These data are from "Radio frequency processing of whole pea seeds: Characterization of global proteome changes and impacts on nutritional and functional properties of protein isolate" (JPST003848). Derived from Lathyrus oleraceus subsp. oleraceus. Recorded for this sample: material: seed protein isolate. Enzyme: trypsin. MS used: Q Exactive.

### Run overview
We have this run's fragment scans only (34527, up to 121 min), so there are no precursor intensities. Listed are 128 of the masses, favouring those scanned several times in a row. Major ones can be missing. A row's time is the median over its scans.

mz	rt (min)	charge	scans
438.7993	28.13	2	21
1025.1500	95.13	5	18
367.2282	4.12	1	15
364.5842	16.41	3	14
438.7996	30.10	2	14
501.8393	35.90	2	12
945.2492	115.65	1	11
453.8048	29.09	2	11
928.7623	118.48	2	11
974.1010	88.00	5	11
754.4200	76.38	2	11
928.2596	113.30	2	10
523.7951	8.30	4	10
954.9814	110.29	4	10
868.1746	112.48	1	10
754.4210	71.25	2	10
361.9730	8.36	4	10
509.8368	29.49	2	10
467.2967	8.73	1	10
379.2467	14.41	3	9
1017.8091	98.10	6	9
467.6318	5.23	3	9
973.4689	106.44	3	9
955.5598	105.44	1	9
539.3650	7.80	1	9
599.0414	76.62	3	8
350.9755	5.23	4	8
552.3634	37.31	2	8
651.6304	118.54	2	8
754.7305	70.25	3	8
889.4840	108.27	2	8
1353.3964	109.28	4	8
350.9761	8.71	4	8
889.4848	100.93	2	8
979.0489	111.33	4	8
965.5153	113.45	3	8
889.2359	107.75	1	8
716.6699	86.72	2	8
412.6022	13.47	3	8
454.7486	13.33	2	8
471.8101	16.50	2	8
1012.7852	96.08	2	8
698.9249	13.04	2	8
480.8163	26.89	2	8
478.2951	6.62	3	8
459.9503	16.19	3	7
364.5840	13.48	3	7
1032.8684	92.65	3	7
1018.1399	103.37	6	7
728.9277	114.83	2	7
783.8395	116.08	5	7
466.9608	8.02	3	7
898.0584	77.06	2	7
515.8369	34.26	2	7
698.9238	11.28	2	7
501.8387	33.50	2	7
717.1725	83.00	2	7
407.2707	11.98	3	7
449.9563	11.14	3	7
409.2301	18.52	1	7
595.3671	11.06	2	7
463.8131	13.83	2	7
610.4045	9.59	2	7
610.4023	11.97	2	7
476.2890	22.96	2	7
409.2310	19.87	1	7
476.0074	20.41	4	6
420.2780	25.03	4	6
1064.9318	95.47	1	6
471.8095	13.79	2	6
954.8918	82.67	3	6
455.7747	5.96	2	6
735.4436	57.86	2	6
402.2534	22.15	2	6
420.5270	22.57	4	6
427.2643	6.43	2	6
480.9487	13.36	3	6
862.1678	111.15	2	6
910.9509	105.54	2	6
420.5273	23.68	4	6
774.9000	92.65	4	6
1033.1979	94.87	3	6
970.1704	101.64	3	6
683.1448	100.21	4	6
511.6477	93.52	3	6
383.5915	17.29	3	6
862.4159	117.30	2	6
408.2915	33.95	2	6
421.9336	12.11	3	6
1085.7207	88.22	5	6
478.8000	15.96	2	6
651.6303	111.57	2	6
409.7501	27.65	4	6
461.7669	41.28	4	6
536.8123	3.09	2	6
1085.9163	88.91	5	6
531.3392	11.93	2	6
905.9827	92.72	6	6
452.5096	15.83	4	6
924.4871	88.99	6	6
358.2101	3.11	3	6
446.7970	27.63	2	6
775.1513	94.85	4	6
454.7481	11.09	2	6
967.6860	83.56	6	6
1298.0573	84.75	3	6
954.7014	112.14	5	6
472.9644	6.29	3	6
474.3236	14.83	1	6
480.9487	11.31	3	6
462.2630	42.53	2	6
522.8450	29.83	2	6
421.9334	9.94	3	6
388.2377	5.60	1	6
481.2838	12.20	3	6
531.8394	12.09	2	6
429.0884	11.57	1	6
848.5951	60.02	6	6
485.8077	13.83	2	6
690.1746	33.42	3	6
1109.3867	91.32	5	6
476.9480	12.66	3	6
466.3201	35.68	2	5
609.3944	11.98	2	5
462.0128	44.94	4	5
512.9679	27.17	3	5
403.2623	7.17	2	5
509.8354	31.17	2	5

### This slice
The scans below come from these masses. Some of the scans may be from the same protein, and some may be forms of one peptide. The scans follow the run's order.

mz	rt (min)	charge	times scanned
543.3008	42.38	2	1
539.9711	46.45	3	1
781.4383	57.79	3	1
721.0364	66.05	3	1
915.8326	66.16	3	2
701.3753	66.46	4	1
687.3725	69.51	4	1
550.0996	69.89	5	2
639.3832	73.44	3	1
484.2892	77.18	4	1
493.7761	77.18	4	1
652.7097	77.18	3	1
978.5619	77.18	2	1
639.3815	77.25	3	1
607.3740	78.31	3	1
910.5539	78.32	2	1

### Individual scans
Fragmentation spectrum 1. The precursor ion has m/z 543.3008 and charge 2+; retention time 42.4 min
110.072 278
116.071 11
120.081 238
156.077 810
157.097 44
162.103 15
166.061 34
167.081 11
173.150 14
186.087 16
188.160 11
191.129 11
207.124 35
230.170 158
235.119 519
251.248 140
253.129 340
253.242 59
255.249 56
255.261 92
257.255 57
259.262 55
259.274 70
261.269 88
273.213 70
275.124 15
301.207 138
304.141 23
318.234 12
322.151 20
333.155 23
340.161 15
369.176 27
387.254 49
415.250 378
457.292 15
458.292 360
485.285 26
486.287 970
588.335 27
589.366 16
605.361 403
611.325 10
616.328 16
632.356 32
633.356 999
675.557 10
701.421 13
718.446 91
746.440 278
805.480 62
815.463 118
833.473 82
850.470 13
Putative IDs:
  (+229.16)-ANAFLSPH (very high)
Matched peaks:
immonium H	110.072
immonium F	120.081
y1	156.077
int(NA)	186.087
intact tag	230.170
y2-H2O	235.119
y2	253.129
a1	273.213
b1	301.207
y3-H2O	322.151
int(NAF)	333.155
y3	340.161
a2	387.254
b2	415.250
a3	458.292
b3	486.287
a4	605.361
b4-NH3	616.328
b4	633.356
a5	718.446
b5	746.440
a6	805.480
b6-H2O	815.463
b6	833.473

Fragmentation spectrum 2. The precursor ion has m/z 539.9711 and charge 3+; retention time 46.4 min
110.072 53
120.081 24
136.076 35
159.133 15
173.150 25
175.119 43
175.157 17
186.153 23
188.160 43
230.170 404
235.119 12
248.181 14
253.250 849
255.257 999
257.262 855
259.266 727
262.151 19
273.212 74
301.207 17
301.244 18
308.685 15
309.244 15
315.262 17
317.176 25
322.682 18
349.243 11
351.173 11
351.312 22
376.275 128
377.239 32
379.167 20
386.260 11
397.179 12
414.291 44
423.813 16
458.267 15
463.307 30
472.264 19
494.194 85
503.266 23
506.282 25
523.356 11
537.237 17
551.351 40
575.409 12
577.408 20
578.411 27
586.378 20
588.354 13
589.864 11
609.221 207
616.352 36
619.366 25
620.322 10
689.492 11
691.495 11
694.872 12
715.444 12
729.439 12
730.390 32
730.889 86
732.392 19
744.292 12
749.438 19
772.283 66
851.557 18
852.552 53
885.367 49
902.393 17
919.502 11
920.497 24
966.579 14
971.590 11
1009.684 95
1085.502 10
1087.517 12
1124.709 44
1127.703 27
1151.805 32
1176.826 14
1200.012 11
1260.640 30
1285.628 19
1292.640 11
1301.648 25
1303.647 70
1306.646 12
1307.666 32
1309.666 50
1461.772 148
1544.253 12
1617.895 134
Putative IDs:
  [+229.1629]-C[+45.9877]DDYIK[+229.1629]K[+229.1629] (high)
Matched peaks:
immonium Y	136.076
intact tag	230.170
a1	351.173
y1	376.275
b1	379.167
y3²⁺	423.813
b2	494.194
b3	609.221
a4	744.292
b4	772.283
b5	885.367
y4	1009.684
y5	1124.709
precursor	1617.895

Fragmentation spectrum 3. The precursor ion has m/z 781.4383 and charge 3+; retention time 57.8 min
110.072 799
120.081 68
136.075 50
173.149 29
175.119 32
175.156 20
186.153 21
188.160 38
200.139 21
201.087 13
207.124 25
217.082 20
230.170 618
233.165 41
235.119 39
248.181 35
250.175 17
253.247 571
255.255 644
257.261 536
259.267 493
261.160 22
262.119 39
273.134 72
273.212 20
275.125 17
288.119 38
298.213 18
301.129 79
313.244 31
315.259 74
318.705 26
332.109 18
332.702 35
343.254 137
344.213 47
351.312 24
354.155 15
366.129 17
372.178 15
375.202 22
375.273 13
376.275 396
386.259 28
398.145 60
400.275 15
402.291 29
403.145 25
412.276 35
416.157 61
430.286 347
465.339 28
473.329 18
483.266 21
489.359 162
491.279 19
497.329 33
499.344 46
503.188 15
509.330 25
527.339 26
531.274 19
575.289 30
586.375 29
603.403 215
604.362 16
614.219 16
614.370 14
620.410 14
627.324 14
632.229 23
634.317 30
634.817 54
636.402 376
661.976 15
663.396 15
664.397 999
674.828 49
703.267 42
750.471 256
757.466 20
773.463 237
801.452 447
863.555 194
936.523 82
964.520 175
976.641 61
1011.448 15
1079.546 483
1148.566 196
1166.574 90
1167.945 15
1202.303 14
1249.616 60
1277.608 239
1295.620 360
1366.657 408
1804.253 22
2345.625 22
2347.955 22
Putative IDs:
  (+229.16)-LSPHHYDSEAILFNIK(+229.16) (very high)
Matched peaks:
immonium H	110.072
immonium F	120.081
immonium Y	136.075
int(EA)	201.087
int(PH-CO)	207.124
int(SE)	217.082
intact tag	230.170
int(LF-CO)	233.165
int(PH)	235.119
int(LF)	261.160
int(FN)	262.119
int(HY-CO)	273.134
int(HH)	275.125
int(SEA)	288.119
int(AIL)	298.213
int(HY)	301.129
a1	315.259
int(DSE)	332.109
b4²⁺	332.702
b1	343.254
int(YDS)	366.129
int(PHH)	372.178
int(LFN)	375.202
y1	376.275
a2	402.291
int(DSEA)	403.145
b2-H2O	412.276
int(HYD)	416.157
b2	430.286
y2	489.359
a3	499.344
int(HYDS)	503.188
b3-H2O	509.330
b3	527.339
b7-H2O²⁺	531.274
y3-NH3	586.375
y3	603.403
a4	636.402
b4	664.397
b10-H2O²⁺	674.828
y4	750.471
a5	773.463
b5	801.452
y5	863.555
a6	936.523
b6	964.520
y6	976.641
b7	1079.546
b8-H2O	1148.566
b8	1166.574
b9-H2O	1277.608
b9	1295.620
b10	1366.657

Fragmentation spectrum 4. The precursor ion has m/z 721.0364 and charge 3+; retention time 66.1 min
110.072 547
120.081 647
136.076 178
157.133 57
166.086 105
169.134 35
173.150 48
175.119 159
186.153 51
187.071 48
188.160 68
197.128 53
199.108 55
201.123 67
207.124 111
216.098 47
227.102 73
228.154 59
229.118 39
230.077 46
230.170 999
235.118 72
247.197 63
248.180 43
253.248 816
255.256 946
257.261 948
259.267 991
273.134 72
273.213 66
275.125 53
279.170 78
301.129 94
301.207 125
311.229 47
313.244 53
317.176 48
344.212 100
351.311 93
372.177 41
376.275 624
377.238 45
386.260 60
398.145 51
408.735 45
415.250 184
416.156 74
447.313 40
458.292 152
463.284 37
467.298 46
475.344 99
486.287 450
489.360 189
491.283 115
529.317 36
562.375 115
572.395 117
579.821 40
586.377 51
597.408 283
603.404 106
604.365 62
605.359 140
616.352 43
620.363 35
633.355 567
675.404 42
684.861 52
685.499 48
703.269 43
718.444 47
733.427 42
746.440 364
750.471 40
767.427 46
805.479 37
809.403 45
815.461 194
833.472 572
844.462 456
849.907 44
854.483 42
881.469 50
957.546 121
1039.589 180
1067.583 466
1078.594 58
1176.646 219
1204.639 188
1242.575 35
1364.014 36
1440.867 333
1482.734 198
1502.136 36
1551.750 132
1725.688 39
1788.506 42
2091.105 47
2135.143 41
Against scan 1, this peptide measures about 1075.50 Da heavier. Shared peaks include that scan's b1, b2, b3, b4, b5 and b6.
Putative IDs:
  (+229.16)-ANAFLSPHHYDSEAILF (very high)
Matched peaks:
immonium H	110.072
immonium F	120.081
immonium Y	136.076
y1	166.086
intact tag	230.170
a1	273.213
y2	279.170
b1	301.207
int(PHH)	372.177
b2	415.250
int(HYD)	416.156
a3	458.292
b3	486.287
a4	605.359
b4	633.355
a5	718.444
b5	746.440
a6	805.479
b6-H2O	815.461
b6	833.472
b13²⁺	849.907
a8	1039.589
b8	1067.583
a9	1176.646
b9	1204.639
b11	1482.734
b12-H2O	1551.750

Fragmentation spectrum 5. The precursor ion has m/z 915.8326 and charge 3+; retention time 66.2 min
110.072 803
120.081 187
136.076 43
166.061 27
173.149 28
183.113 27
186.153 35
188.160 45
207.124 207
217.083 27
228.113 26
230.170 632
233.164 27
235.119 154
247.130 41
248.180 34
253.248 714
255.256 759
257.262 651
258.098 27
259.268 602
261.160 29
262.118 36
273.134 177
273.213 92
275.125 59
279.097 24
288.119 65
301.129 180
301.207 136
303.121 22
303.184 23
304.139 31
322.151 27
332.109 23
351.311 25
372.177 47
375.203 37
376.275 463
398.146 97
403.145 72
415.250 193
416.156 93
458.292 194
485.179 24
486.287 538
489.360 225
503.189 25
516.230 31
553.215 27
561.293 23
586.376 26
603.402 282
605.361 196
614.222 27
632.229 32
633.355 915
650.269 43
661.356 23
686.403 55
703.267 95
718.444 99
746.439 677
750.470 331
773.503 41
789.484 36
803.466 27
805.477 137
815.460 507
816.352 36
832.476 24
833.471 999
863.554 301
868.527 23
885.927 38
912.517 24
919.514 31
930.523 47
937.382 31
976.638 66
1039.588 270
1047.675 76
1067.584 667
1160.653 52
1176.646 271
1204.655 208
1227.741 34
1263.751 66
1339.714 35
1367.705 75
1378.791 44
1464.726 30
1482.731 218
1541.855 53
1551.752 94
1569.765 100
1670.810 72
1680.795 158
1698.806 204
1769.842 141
Relative to scan 3, the neutral mass is about 403.18 Da heavier. The peaks in common include scan 3's y1, y2, y3, y4, y5 and y6. Shifted by that mass: scan 3's b1 to 746.439 (b5 here), b2 to 833.471 (b6 here), b3 to 930.523 (b7 here), b4 to 1067.584 (b8 here), b6 to 1367.705 (b10 here).
Putative IDs:
  (+229.16)-ANAFLSPHHYDSEAILFNIK(+229.16) (very high)
Matched peaks:
immonium H	110.072
immonium F	120.081
immonium Y	136.076
int(PH-CO)	207.124
int(SE)	217.083
intact tag	230.170
int(FL-CO)	233.164
int(PH)	235.119
int(HH-CO)	247.130
int(FL)	261.160
int(FN)	262.118
int(HY-CO)	273.134
a1	273.213
int(HH)	275.125
int(YD)	279.097
int(SEA)	288.119
int(HY)	301.129
b1	301.207
int(SPH-H2O)	304.139
int(SPH)	322.151
int(DSE)	332.109
int(PHH)	372.177
int(LFN)	375.203
y1	376.275
int(DSEA)	403.145
b2	415.250
int(HYD)	416.156
a3	458.292
b3	486.287
y2	489.360
int(HYDS)	503.189
int(HHYD)	553.215
y3-NH3	586.376
y3	603.402
a4	605.361
b4	633.355
int(PHHYD)	650.269
a5	718.444
b5	746.439
y4	750.470
a6	805.477
b6-H2O	815.460
b6	833.471
y5	863.554
b7-H2O	912.517
b7	930.523
y6	976.638
a8	1039.588
y7	1047.675
b8	1067.584
y9	1263.751
a10	1339.714
b10	1367.705
b11-H2O	1464.726
b11	1482.731
b12-H2O	1551.752
b12	1569.765
a13	1670.810
b13-H2O	1680.795
b13	1698.806
b14	1769.842

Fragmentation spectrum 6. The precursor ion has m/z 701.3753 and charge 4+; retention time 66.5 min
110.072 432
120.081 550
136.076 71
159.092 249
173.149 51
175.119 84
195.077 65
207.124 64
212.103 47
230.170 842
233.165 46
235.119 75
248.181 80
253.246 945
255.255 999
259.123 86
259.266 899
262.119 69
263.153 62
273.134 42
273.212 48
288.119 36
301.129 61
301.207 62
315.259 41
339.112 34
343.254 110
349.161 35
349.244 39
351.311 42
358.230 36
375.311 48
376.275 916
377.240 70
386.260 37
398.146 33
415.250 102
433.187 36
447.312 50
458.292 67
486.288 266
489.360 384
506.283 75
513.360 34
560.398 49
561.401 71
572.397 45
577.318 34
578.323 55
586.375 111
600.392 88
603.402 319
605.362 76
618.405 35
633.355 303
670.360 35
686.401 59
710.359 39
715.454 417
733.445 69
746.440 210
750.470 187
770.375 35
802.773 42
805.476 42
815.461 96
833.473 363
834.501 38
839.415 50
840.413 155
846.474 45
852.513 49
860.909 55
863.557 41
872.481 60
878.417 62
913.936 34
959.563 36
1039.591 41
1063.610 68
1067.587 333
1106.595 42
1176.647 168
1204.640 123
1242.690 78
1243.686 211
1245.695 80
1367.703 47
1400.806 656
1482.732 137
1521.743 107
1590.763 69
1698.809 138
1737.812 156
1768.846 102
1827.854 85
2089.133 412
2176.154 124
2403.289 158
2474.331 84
Against scan 5, the neutral mass is about 57.00 Da heavier. The peaks in common include that scan's b3, b4, b5, b6, b8, b10, b11 and b13.
Putative IDs:
  (+229.16)-ANAFLSPHHYDSEAILFNIK(+229.16)G (high)
Matched peaks:
immonium H	110.072
immonium F	120.081
immonium Y	136.076
intact tag	230.170
a1	273.212
int(SEA)	288.119
b1	301.207
b2	415.250
a3	458.292
b3	486.288
a4	605.362
b4	633.355
b5	746.440
a6	805.476
b6-H2O	815.461
b6	833.473
a8	1039.591
b8	1067.587
a9	1176.647
b9	1204.640
b10	1367.703
b11	1482.732
b13	1698.809

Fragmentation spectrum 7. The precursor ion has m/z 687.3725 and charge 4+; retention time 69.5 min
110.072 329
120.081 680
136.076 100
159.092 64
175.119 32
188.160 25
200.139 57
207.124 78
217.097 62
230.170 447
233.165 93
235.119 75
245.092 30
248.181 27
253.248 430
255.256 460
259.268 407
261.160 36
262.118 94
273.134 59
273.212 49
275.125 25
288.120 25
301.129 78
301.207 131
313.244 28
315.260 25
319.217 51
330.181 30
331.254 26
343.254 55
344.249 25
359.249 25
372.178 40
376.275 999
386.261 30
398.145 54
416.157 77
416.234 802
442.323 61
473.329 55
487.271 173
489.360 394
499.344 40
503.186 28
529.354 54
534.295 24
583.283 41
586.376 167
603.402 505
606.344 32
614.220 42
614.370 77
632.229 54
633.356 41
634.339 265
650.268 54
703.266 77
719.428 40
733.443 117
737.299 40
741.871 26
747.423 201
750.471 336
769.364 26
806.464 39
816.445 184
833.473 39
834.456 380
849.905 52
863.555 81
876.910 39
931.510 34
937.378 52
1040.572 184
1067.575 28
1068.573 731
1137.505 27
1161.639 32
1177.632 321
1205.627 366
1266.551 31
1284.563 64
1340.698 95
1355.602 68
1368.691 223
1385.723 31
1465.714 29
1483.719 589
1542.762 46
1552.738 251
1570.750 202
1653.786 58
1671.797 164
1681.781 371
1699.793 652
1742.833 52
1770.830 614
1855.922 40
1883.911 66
Compared with scan 5, this peptide measures about 0.98 Da heavier. Shared peaks include that scan's b1, y1, y2, y3, y4 and y5. Moved by the same mass: that scan's b2 to 416.234, b3 to 487.271, b4 to 634.339, b5 to 747.423, b6 to 834.456.
Putative IDs:
  (+229.16)-AN(+0.98)AFLSPHHYDSEAILFNIK(+229.16) (very high)
Matched peaks:
immonium H	110.072
immonium F	120.081
immonium Y	136.076
int(PH-CO)	207.124
intact tag	230.170
int(FL-CO)	233.165
int(PH)	235.119
int(FL)	261.160
int(FN)	262.118
int(HY-CO)	273.134
a1	273.212
int(HH)	275.125
int(SEA)	288.120
int(HY)	301.129
b1	301.207
y1-NH3	359.249
int(PHH)	372.178
y1	376.275
int(HYD)	416.157
b2	416.234
b3	487.271
y2	489.360
int(HYDS)	503.186
y3-NH3	586.376
y3	603.402
a4	606.344
b4	634.339
int(PHHYD)	650.268
a5	719.428
y4-NH3	733.443
int(PHHYDS)	737.299
b5	747.423
y4	750.471
a6	806.464
b6-H2O	816.445
b6	834.456
y5	863.555
b14-H2O²⁺	876.910
b7	931.510
a8	1040.572
b8	1068.573
a9	1177.632
b9	1205.627
a10	1340.698
b10	1368.691
b11-H2O	1465.714
b11	1483.719
a12	1542.762
b12-H2O	1552.738
b12	1570.750
a13	1671.797
b13-H2O	1681.781
b13	1699.793
a14	1742.833
b14	1770.830
a15	1855.922
b15	1883.911

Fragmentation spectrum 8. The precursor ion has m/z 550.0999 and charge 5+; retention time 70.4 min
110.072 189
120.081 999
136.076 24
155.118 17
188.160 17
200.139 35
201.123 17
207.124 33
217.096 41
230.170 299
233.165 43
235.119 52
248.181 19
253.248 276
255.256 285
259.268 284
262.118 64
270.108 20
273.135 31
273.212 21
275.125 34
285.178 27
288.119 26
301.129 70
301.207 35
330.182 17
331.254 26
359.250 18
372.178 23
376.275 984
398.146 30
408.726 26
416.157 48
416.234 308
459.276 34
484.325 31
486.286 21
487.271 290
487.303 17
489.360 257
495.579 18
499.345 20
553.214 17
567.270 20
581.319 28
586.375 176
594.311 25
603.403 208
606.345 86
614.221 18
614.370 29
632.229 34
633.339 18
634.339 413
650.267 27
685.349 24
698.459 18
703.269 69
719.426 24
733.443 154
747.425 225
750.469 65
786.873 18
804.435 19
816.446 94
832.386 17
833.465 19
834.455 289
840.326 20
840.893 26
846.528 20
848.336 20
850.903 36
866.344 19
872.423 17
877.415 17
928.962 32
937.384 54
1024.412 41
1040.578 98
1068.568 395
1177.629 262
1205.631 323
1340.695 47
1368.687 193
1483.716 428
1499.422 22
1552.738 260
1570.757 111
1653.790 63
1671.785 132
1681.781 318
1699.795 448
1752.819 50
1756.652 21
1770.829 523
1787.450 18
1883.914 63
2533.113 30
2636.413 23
Same neutral mass as scan 7, in a different charge state. Recurring here: scan 7's b12, b13, b14, b15, y1, y2, y3 and y4.
Putative IDs:
  (+229.16)-AN(+0.98)AFLSPHHYDSEAILFNIK(+229.16) (very high)
Matched peaks:
immonium H	110.072
immonium F	120.081
immonium Y	136.076
int(LS)	201.123
int(PH-CO)	207.124
intact tag	230.170
int(PH)	235.119
int(FN)	262.118
int(SEA-H2O)	270.108
int(HY-CO)	273.135
a1	273.212
int(HH)	275.125
int(SEA)	288.119
int(HY)	301.129
b1	301.207
y1-NH3	359.250
int(PHH)	372.178
y1	376.275
int(HYD)	416.157
b2	416.234
a3	459.276
b3	487.271
y2	489.360
int(HHYD)	553.214
b13³⁺	567.270
y3-NH3	586.375
b9-H2O²⁺	594.311
y3	603.403
a4	606.345
b4	634.339
int(PHHYD)	650.267
a5	719.426
y4-NH3	733.443
b5	747.425
y4	750.469
b6-H2O	816.446
b6	834.455
y5-NH3	846.528
a8	1040.578
b8	1068.568
a9	1177.629
b9	1205.631
a10	1340.695
b10	1368.687
b11	1483.716
b12-H2O	1552.738
b12	1570.757
b13-H2O	1681.781
b13	1699.795
b14-H2O	1752.819
b14	1770.829
b15	1883.914

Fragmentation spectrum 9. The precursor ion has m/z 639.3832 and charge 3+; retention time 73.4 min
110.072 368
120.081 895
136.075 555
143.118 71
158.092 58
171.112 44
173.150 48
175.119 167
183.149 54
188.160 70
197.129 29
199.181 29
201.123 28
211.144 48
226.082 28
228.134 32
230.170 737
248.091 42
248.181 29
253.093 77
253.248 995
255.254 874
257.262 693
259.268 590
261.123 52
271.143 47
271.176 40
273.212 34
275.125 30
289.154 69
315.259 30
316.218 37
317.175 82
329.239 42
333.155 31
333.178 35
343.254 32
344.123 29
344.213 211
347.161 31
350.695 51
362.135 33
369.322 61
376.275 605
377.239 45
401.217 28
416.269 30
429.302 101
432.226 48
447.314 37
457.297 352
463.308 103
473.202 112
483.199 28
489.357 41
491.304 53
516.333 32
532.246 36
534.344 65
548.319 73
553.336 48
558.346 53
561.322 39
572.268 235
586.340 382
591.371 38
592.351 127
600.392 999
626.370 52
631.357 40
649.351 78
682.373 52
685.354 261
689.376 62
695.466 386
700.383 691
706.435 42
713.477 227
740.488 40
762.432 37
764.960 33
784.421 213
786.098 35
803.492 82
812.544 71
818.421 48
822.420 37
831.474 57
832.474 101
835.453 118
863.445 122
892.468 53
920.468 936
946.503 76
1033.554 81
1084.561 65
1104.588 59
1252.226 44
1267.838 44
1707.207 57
Putative IDs:
  (+229.16)-NIENYGLAVLE(-18.01)IK(+229.16) (high)
Matched peaks:
immonium Y	136.075
intact tag	230.170
a1	316.218
b1	344.213
y1	376.275
a2	429.302
b2	457.297
y2	489.357
a3	558.346
b3	586.340
y3	600.392
b4-H2O	682.373
y4-H2O	695.466
b4	700.383
y4	713.477
y5	812.544
a5	835.453
b5	863.445
a6	892.468
b6	920.468
b7	1033.554
b8	1104.588

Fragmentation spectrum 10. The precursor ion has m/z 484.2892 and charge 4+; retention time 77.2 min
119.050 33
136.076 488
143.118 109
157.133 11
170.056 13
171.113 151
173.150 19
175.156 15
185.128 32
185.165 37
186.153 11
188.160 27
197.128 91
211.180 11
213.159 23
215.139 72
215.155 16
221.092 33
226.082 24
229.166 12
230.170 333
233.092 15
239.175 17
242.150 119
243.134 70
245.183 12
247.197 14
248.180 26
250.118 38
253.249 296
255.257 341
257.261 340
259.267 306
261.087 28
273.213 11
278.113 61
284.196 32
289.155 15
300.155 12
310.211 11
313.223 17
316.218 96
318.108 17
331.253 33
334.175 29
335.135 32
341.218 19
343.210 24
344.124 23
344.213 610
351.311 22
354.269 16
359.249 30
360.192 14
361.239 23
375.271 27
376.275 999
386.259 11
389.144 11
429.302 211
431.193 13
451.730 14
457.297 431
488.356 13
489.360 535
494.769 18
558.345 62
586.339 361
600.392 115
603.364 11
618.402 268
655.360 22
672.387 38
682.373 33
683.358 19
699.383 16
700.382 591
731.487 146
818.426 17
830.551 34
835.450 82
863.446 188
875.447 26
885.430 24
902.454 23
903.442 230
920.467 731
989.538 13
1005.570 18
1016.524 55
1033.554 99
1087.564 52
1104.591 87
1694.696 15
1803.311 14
Relative to scan 9, the neutral mass is about 18.00 Da heavier. Shared peaks include that scan's b3, b4, b5, b6, b7, b8, y1 and y2. Moved by the same mass: that scan's y3 to 618.402, y4 to 731.487, y5 to 830.551.
Putative IDs:
  (+229.16)-NIENYGLAVLEIK(+229.16) (very high)
Matched peaks:
immonium Y	136.076
int(GL-CO)	143.118
int(LA-CO)	157.133
int(GL)	171.113
int(LA)	185.128
int(VL-CO)	185.165
int(VL)	213.159
int(IE-CO)	215.139
int(YG)	221.092
intact tag	230.170
int(GLA)	242.150
int(IE)	243.134
y2²⁺	245.183
int(NY-CO)	250.118
int(NY)	278.113
int(LAV)	284.196
a1	316.218
int(YGL)	334.175
int(NYG)	335.135
int(GLAV)	341.218
b1	344.213
y1-NH3	359.249
y1	376.275
a2	429.302
b2	457.297
y2	489.360
a3	558.345
b3	586.339
y3-H2O	600.392
y3	618.402
a4	672.387
b4-H2O	682.373
b4-NH3	683.358
b4	700.382
y4	731.487
y5	830.551
a5	835.450
b5	863.446
b6-H2O	902.454
b6-NH3	903.442
b6	920.467
b7-NH3	1016.524
b7	1033.554
b8-NH3	1087.564
b8	1104.591

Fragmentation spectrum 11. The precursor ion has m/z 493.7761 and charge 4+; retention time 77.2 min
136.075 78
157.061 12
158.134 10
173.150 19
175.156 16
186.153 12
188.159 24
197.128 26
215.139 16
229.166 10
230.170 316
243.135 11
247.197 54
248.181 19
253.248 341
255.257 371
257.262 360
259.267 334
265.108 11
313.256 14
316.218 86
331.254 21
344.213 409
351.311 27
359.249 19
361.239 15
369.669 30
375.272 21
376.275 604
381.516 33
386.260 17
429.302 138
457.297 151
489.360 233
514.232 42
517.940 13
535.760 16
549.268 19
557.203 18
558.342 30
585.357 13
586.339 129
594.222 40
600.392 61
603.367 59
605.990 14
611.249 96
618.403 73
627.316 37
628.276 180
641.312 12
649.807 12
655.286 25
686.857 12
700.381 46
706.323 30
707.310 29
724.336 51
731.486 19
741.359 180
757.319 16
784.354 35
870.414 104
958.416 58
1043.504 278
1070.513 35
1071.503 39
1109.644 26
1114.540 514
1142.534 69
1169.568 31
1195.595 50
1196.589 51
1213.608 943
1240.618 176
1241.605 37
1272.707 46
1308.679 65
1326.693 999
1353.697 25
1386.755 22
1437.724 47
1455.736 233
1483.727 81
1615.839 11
Putative IDs: unknown

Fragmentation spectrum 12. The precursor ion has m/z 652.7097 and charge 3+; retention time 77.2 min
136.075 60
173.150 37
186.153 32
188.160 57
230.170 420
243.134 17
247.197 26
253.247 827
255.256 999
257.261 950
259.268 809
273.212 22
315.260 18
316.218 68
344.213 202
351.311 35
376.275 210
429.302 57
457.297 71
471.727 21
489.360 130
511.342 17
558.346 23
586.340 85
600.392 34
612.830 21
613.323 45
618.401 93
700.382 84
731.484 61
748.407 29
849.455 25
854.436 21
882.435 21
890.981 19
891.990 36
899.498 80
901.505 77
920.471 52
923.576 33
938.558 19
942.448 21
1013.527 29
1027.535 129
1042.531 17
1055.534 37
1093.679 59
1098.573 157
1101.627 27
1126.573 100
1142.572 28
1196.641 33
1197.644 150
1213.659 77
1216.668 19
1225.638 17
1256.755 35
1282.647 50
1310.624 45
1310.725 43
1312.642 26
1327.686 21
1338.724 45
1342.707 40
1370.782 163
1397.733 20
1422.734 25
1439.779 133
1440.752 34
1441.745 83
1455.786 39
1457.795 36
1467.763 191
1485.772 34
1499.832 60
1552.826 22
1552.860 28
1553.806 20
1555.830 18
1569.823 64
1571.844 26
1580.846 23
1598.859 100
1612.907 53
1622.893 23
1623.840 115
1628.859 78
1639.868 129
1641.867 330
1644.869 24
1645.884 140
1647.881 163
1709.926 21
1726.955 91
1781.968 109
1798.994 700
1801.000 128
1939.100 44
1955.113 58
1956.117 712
Putative IDs: unknown

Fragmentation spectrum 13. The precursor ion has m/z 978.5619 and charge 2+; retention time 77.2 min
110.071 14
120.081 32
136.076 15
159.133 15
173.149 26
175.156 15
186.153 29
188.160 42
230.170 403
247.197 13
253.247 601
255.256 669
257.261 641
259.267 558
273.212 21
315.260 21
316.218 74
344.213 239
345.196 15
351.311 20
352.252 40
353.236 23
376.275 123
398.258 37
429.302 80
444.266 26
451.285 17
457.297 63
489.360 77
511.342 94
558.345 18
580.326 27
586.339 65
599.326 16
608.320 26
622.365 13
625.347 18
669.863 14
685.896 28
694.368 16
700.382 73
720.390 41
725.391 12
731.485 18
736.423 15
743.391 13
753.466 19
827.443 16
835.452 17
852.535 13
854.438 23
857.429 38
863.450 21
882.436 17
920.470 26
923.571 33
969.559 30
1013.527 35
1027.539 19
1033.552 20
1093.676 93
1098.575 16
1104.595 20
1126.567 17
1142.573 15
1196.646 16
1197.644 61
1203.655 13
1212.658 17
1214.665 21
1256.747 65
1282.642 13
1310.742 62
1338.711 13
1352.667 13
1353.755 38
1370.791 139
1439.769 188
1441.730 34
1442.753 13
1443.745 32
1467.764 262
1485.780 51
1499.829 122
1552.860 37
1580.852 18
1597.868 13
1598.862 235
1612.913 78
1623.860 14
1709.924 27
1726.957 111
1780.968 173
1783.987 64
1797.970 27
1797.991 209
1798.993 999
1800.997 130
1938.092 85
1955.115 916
Compared with scan 10, the neutral mass is about 21.98 Da heavier. The peaks in common include scan 10's b3, b4, b5, b6, b7, b8, y1 and y2. Shifted by that mass: scan 10's y4 to 753.466, y5 to 852.535.
Putative IDs:
  (+229.16)-NIENYGLAVLEIK(+229.16), carrying a sodium ion in place of a proton (+21.982 Da) at an undetermined site (high)
Matched peaks:
immonium Y	136.076
intact tag	230.170
a1	316.218
b1	344.213
y1	376.275
a2	429.302
b2	457.297
y2	489.360
a3	558.345
b3	586.339
y10²⁺	685.896
b4	700.382
y4	753.466
a5	835.452
y5	852.535
b5	863.450
b6	920.470
y6	923.571
precursor-H2O²⁺	969.559
b7	1033.552
y8	1093.676
b8	1104.595
b9	1203.655
y9	1256.747
y10-NH3	1353.755
y10	1370.791
a11	1439.769
b11	1467.764
y11	1499.829
a12	1552.860
b12	1580.852
y12	1612.913

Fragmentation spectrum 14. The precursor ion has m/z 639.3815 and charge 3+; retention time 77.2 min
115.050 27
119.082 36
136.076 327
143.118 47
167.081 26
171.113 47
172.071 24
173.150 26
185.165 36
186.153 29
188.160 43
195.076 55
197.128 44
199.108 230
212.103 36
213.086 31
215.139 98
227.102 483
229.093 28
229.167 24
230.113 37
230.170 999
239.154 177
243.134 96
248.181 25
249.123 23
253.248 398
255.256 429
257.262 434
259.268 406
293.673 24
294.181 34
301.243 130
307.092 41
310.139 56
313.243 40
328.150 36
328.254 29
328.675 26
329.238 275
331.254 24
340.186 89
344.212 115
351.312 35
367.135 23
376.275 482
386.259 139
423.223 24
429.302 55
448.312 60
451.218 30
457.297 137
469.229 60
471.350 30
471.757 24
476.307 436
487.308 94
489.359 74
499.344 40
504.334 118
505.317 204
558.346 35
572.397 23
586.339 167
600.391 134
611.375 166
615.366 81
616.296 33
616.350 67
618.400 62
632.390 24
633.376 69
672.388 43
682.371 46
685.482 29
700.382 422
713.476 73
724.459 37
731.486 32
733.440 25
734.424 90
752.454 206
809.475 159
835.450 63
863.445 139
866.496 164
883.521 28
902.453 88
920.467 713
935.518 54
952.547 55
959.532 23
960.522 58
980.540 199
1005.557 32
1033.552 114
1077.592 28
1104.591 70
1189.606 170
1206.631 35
Putative IDs: none found

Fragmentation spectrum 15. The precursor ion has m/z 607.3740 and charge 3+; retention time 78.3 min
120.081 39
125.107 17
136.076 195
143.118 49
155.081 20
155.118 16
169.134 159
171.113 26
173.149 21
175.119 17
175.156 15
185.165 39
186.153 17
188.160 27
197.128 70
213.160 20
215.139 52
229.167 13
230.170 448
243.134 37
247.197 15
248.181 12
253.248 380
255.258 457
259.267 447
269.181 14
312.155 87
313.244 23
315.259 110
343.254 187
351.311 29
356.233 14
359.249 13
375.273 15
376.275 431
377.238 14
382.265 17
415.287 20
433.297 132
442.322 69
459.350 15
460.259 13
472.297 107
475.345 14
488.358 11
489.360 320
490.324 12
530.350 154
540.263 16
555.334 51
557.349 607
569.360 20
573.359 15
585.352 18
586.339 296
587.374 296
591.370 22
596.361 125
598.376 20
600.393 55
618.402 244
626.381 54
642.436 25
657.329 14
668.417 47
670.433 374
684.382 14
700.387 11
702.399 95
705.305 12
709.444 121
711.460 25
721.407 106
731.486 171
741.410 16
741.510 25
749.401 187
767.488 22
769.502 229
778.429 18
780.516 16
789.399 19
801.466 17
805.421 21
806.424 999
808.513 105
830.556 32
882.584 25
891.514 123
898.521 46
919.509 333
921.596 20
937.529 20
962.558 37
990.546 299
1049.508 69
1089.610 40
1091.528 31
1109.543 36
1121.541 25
Relative to scan 10, this peptide measures about 114.03 Da lighter. Recurring here: scan 10's y1, y2, y3, y4 and y5. Shifted by that mass: that scan's b5 to 749.401 (b4 here), b6 to 806.424 (b5 here), b7 to 919.509 (b6 here), b8 to 990.546 (b7 here).
Putative IDs:
  (+229.16)-IENYGLAVLEIK(+229.16) (very high)
Matched peaks:
immonium Y	136.076
int(GL-CO)	143.118
int(GL)	171.113
int(VL-CO)	185.165
int(VL)	213.160
int(LE-CO)	215.139
intact tag	230.170
int(LE)	243.134
a1	315.259
b1	343.254
y1-NH3	359.249
y1	376.275
b2	472.297
y2	489.360
b3	586.339
y3-H2O	600.393
y3	618.402
a4	721.407
y4	731.486
b4	749.401
a5	778.429
b5-NH3	789.399
b5	806.424
y5	830.556
a6	891.514
b6	919.509
b7	990.546
b8	1089.610

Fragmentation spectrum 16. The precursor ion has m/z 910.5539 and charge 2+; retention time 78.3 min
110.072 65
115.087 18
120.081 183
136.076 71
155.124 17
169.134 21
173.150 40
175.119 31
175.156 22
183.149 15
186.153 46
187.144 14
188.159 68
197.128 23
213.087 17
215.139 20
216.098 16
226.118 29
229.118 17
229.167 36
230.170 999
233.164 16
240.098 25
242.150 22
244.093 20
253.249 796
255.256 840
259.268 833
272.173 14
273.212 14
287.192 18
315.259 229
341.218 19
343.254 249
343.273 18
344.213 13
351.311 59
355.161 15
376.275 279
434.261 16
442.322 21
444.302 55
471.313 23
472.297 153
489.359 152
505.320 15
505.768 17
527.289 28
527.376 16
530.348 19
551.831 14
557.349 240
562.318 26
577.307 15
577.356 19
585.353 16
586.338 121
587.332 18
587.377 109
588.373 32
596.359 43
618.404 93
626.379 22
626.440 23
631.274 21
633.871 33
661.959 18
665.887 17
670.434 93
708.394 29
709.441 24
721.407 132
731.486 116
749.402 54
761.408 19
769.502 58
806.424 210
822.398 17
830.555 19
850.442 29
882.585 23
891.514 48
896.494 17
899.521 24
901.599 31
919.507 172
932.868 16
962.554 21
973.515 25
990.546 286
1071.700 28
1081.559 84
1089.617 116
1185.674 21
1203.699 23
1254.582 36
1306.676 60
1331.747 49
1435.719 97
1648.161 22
The same neutral mass as scan 15, in a different charge state and at about the same time. Shared peaks include scan 15's b6, b7, b8, y1, y2, y3, y4 and y5.
Putative IDs:
  (+229.16)-IENYGLAVLEIK(+229.16) (very high)
Matched peaks:
immonium Y	136.076
intact tag	230.170
int(GLA)	242.150
a1	315.259
int(GLAV)	341.218
b1	343.254
y1	376.275
a2	444.302
b2	472.297
y2	489.359
b3	586.338
y3	618.404
a4	721.407
y4	731.486
b4	749.402
b5	806.424
y5	830.555
a6	891.514
y6	901.599
b6	919.507
a7	962.554
b7-NH3	973.515
b7	990.546
y8	1071.700
b8	1089.617
b9-NH3	1185.674
b10	1331.747

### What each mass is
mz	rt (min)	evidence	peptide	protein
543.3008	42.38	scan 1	(+229.16)-ANAFLSPH	p54
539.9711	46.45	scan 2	[+229.1629]-C[+45.9877]DDYIK[+229.1629]K[+229.1629]	p54
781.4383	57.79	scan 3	(+229.16)-LSPHHYDSEAILFNIK(+229.16)	p54
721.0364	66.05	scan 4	(+229.16)-ANAFLSPHHYDSEAILF	p54
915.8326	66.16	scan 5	(+229.16)-ANAFLSPHHYDSEAILFNIK(+229.16)	p54
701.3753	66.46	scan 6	(+229.16)-ANAFLSPHHYDSEAILFNIK(+229.16)G	p54
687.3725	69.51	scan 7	(+229.16)-AN(+0.98)AFLSPHHYDSEAILFNIK(+229.16)	p54
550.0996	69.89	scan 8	(+229.16)-AN(+0.98)AFLSPHHYDSEAILFNIK(+229.16)	p54
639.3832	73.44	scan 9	(+229.16)-NIENYGLAVLE(-18.01)IK(+229.16)	p54
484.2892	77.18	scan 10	(+229.16)-NIENYGLAVLEIK(+229.16)	p54
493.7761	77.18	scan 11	not assigned	-
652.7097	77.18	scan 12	not assigned	-
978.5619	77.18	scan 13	(+229.16)-NIENYGLAVLEIK(+229.16) + a sodium ion in place of a proton (+21.982 Da) (site open)	p54
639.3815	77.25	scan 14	not assigned	-
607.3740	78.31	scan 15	(+229.16)-IENYGLAVLEIK(+229.16)	p54
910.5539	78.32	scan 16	(+229.16)-IENYGLAVLEIK(+229.16)	p54

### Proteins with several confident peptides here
- Scans 1, 2, 3, 4, 5, 6, 7, 8, 9, 10, 13, 15 and 16: 8 peptides of p54 protein (p54, O49927). These scans cover residues 60-66 and 124-157 of its 483 residues.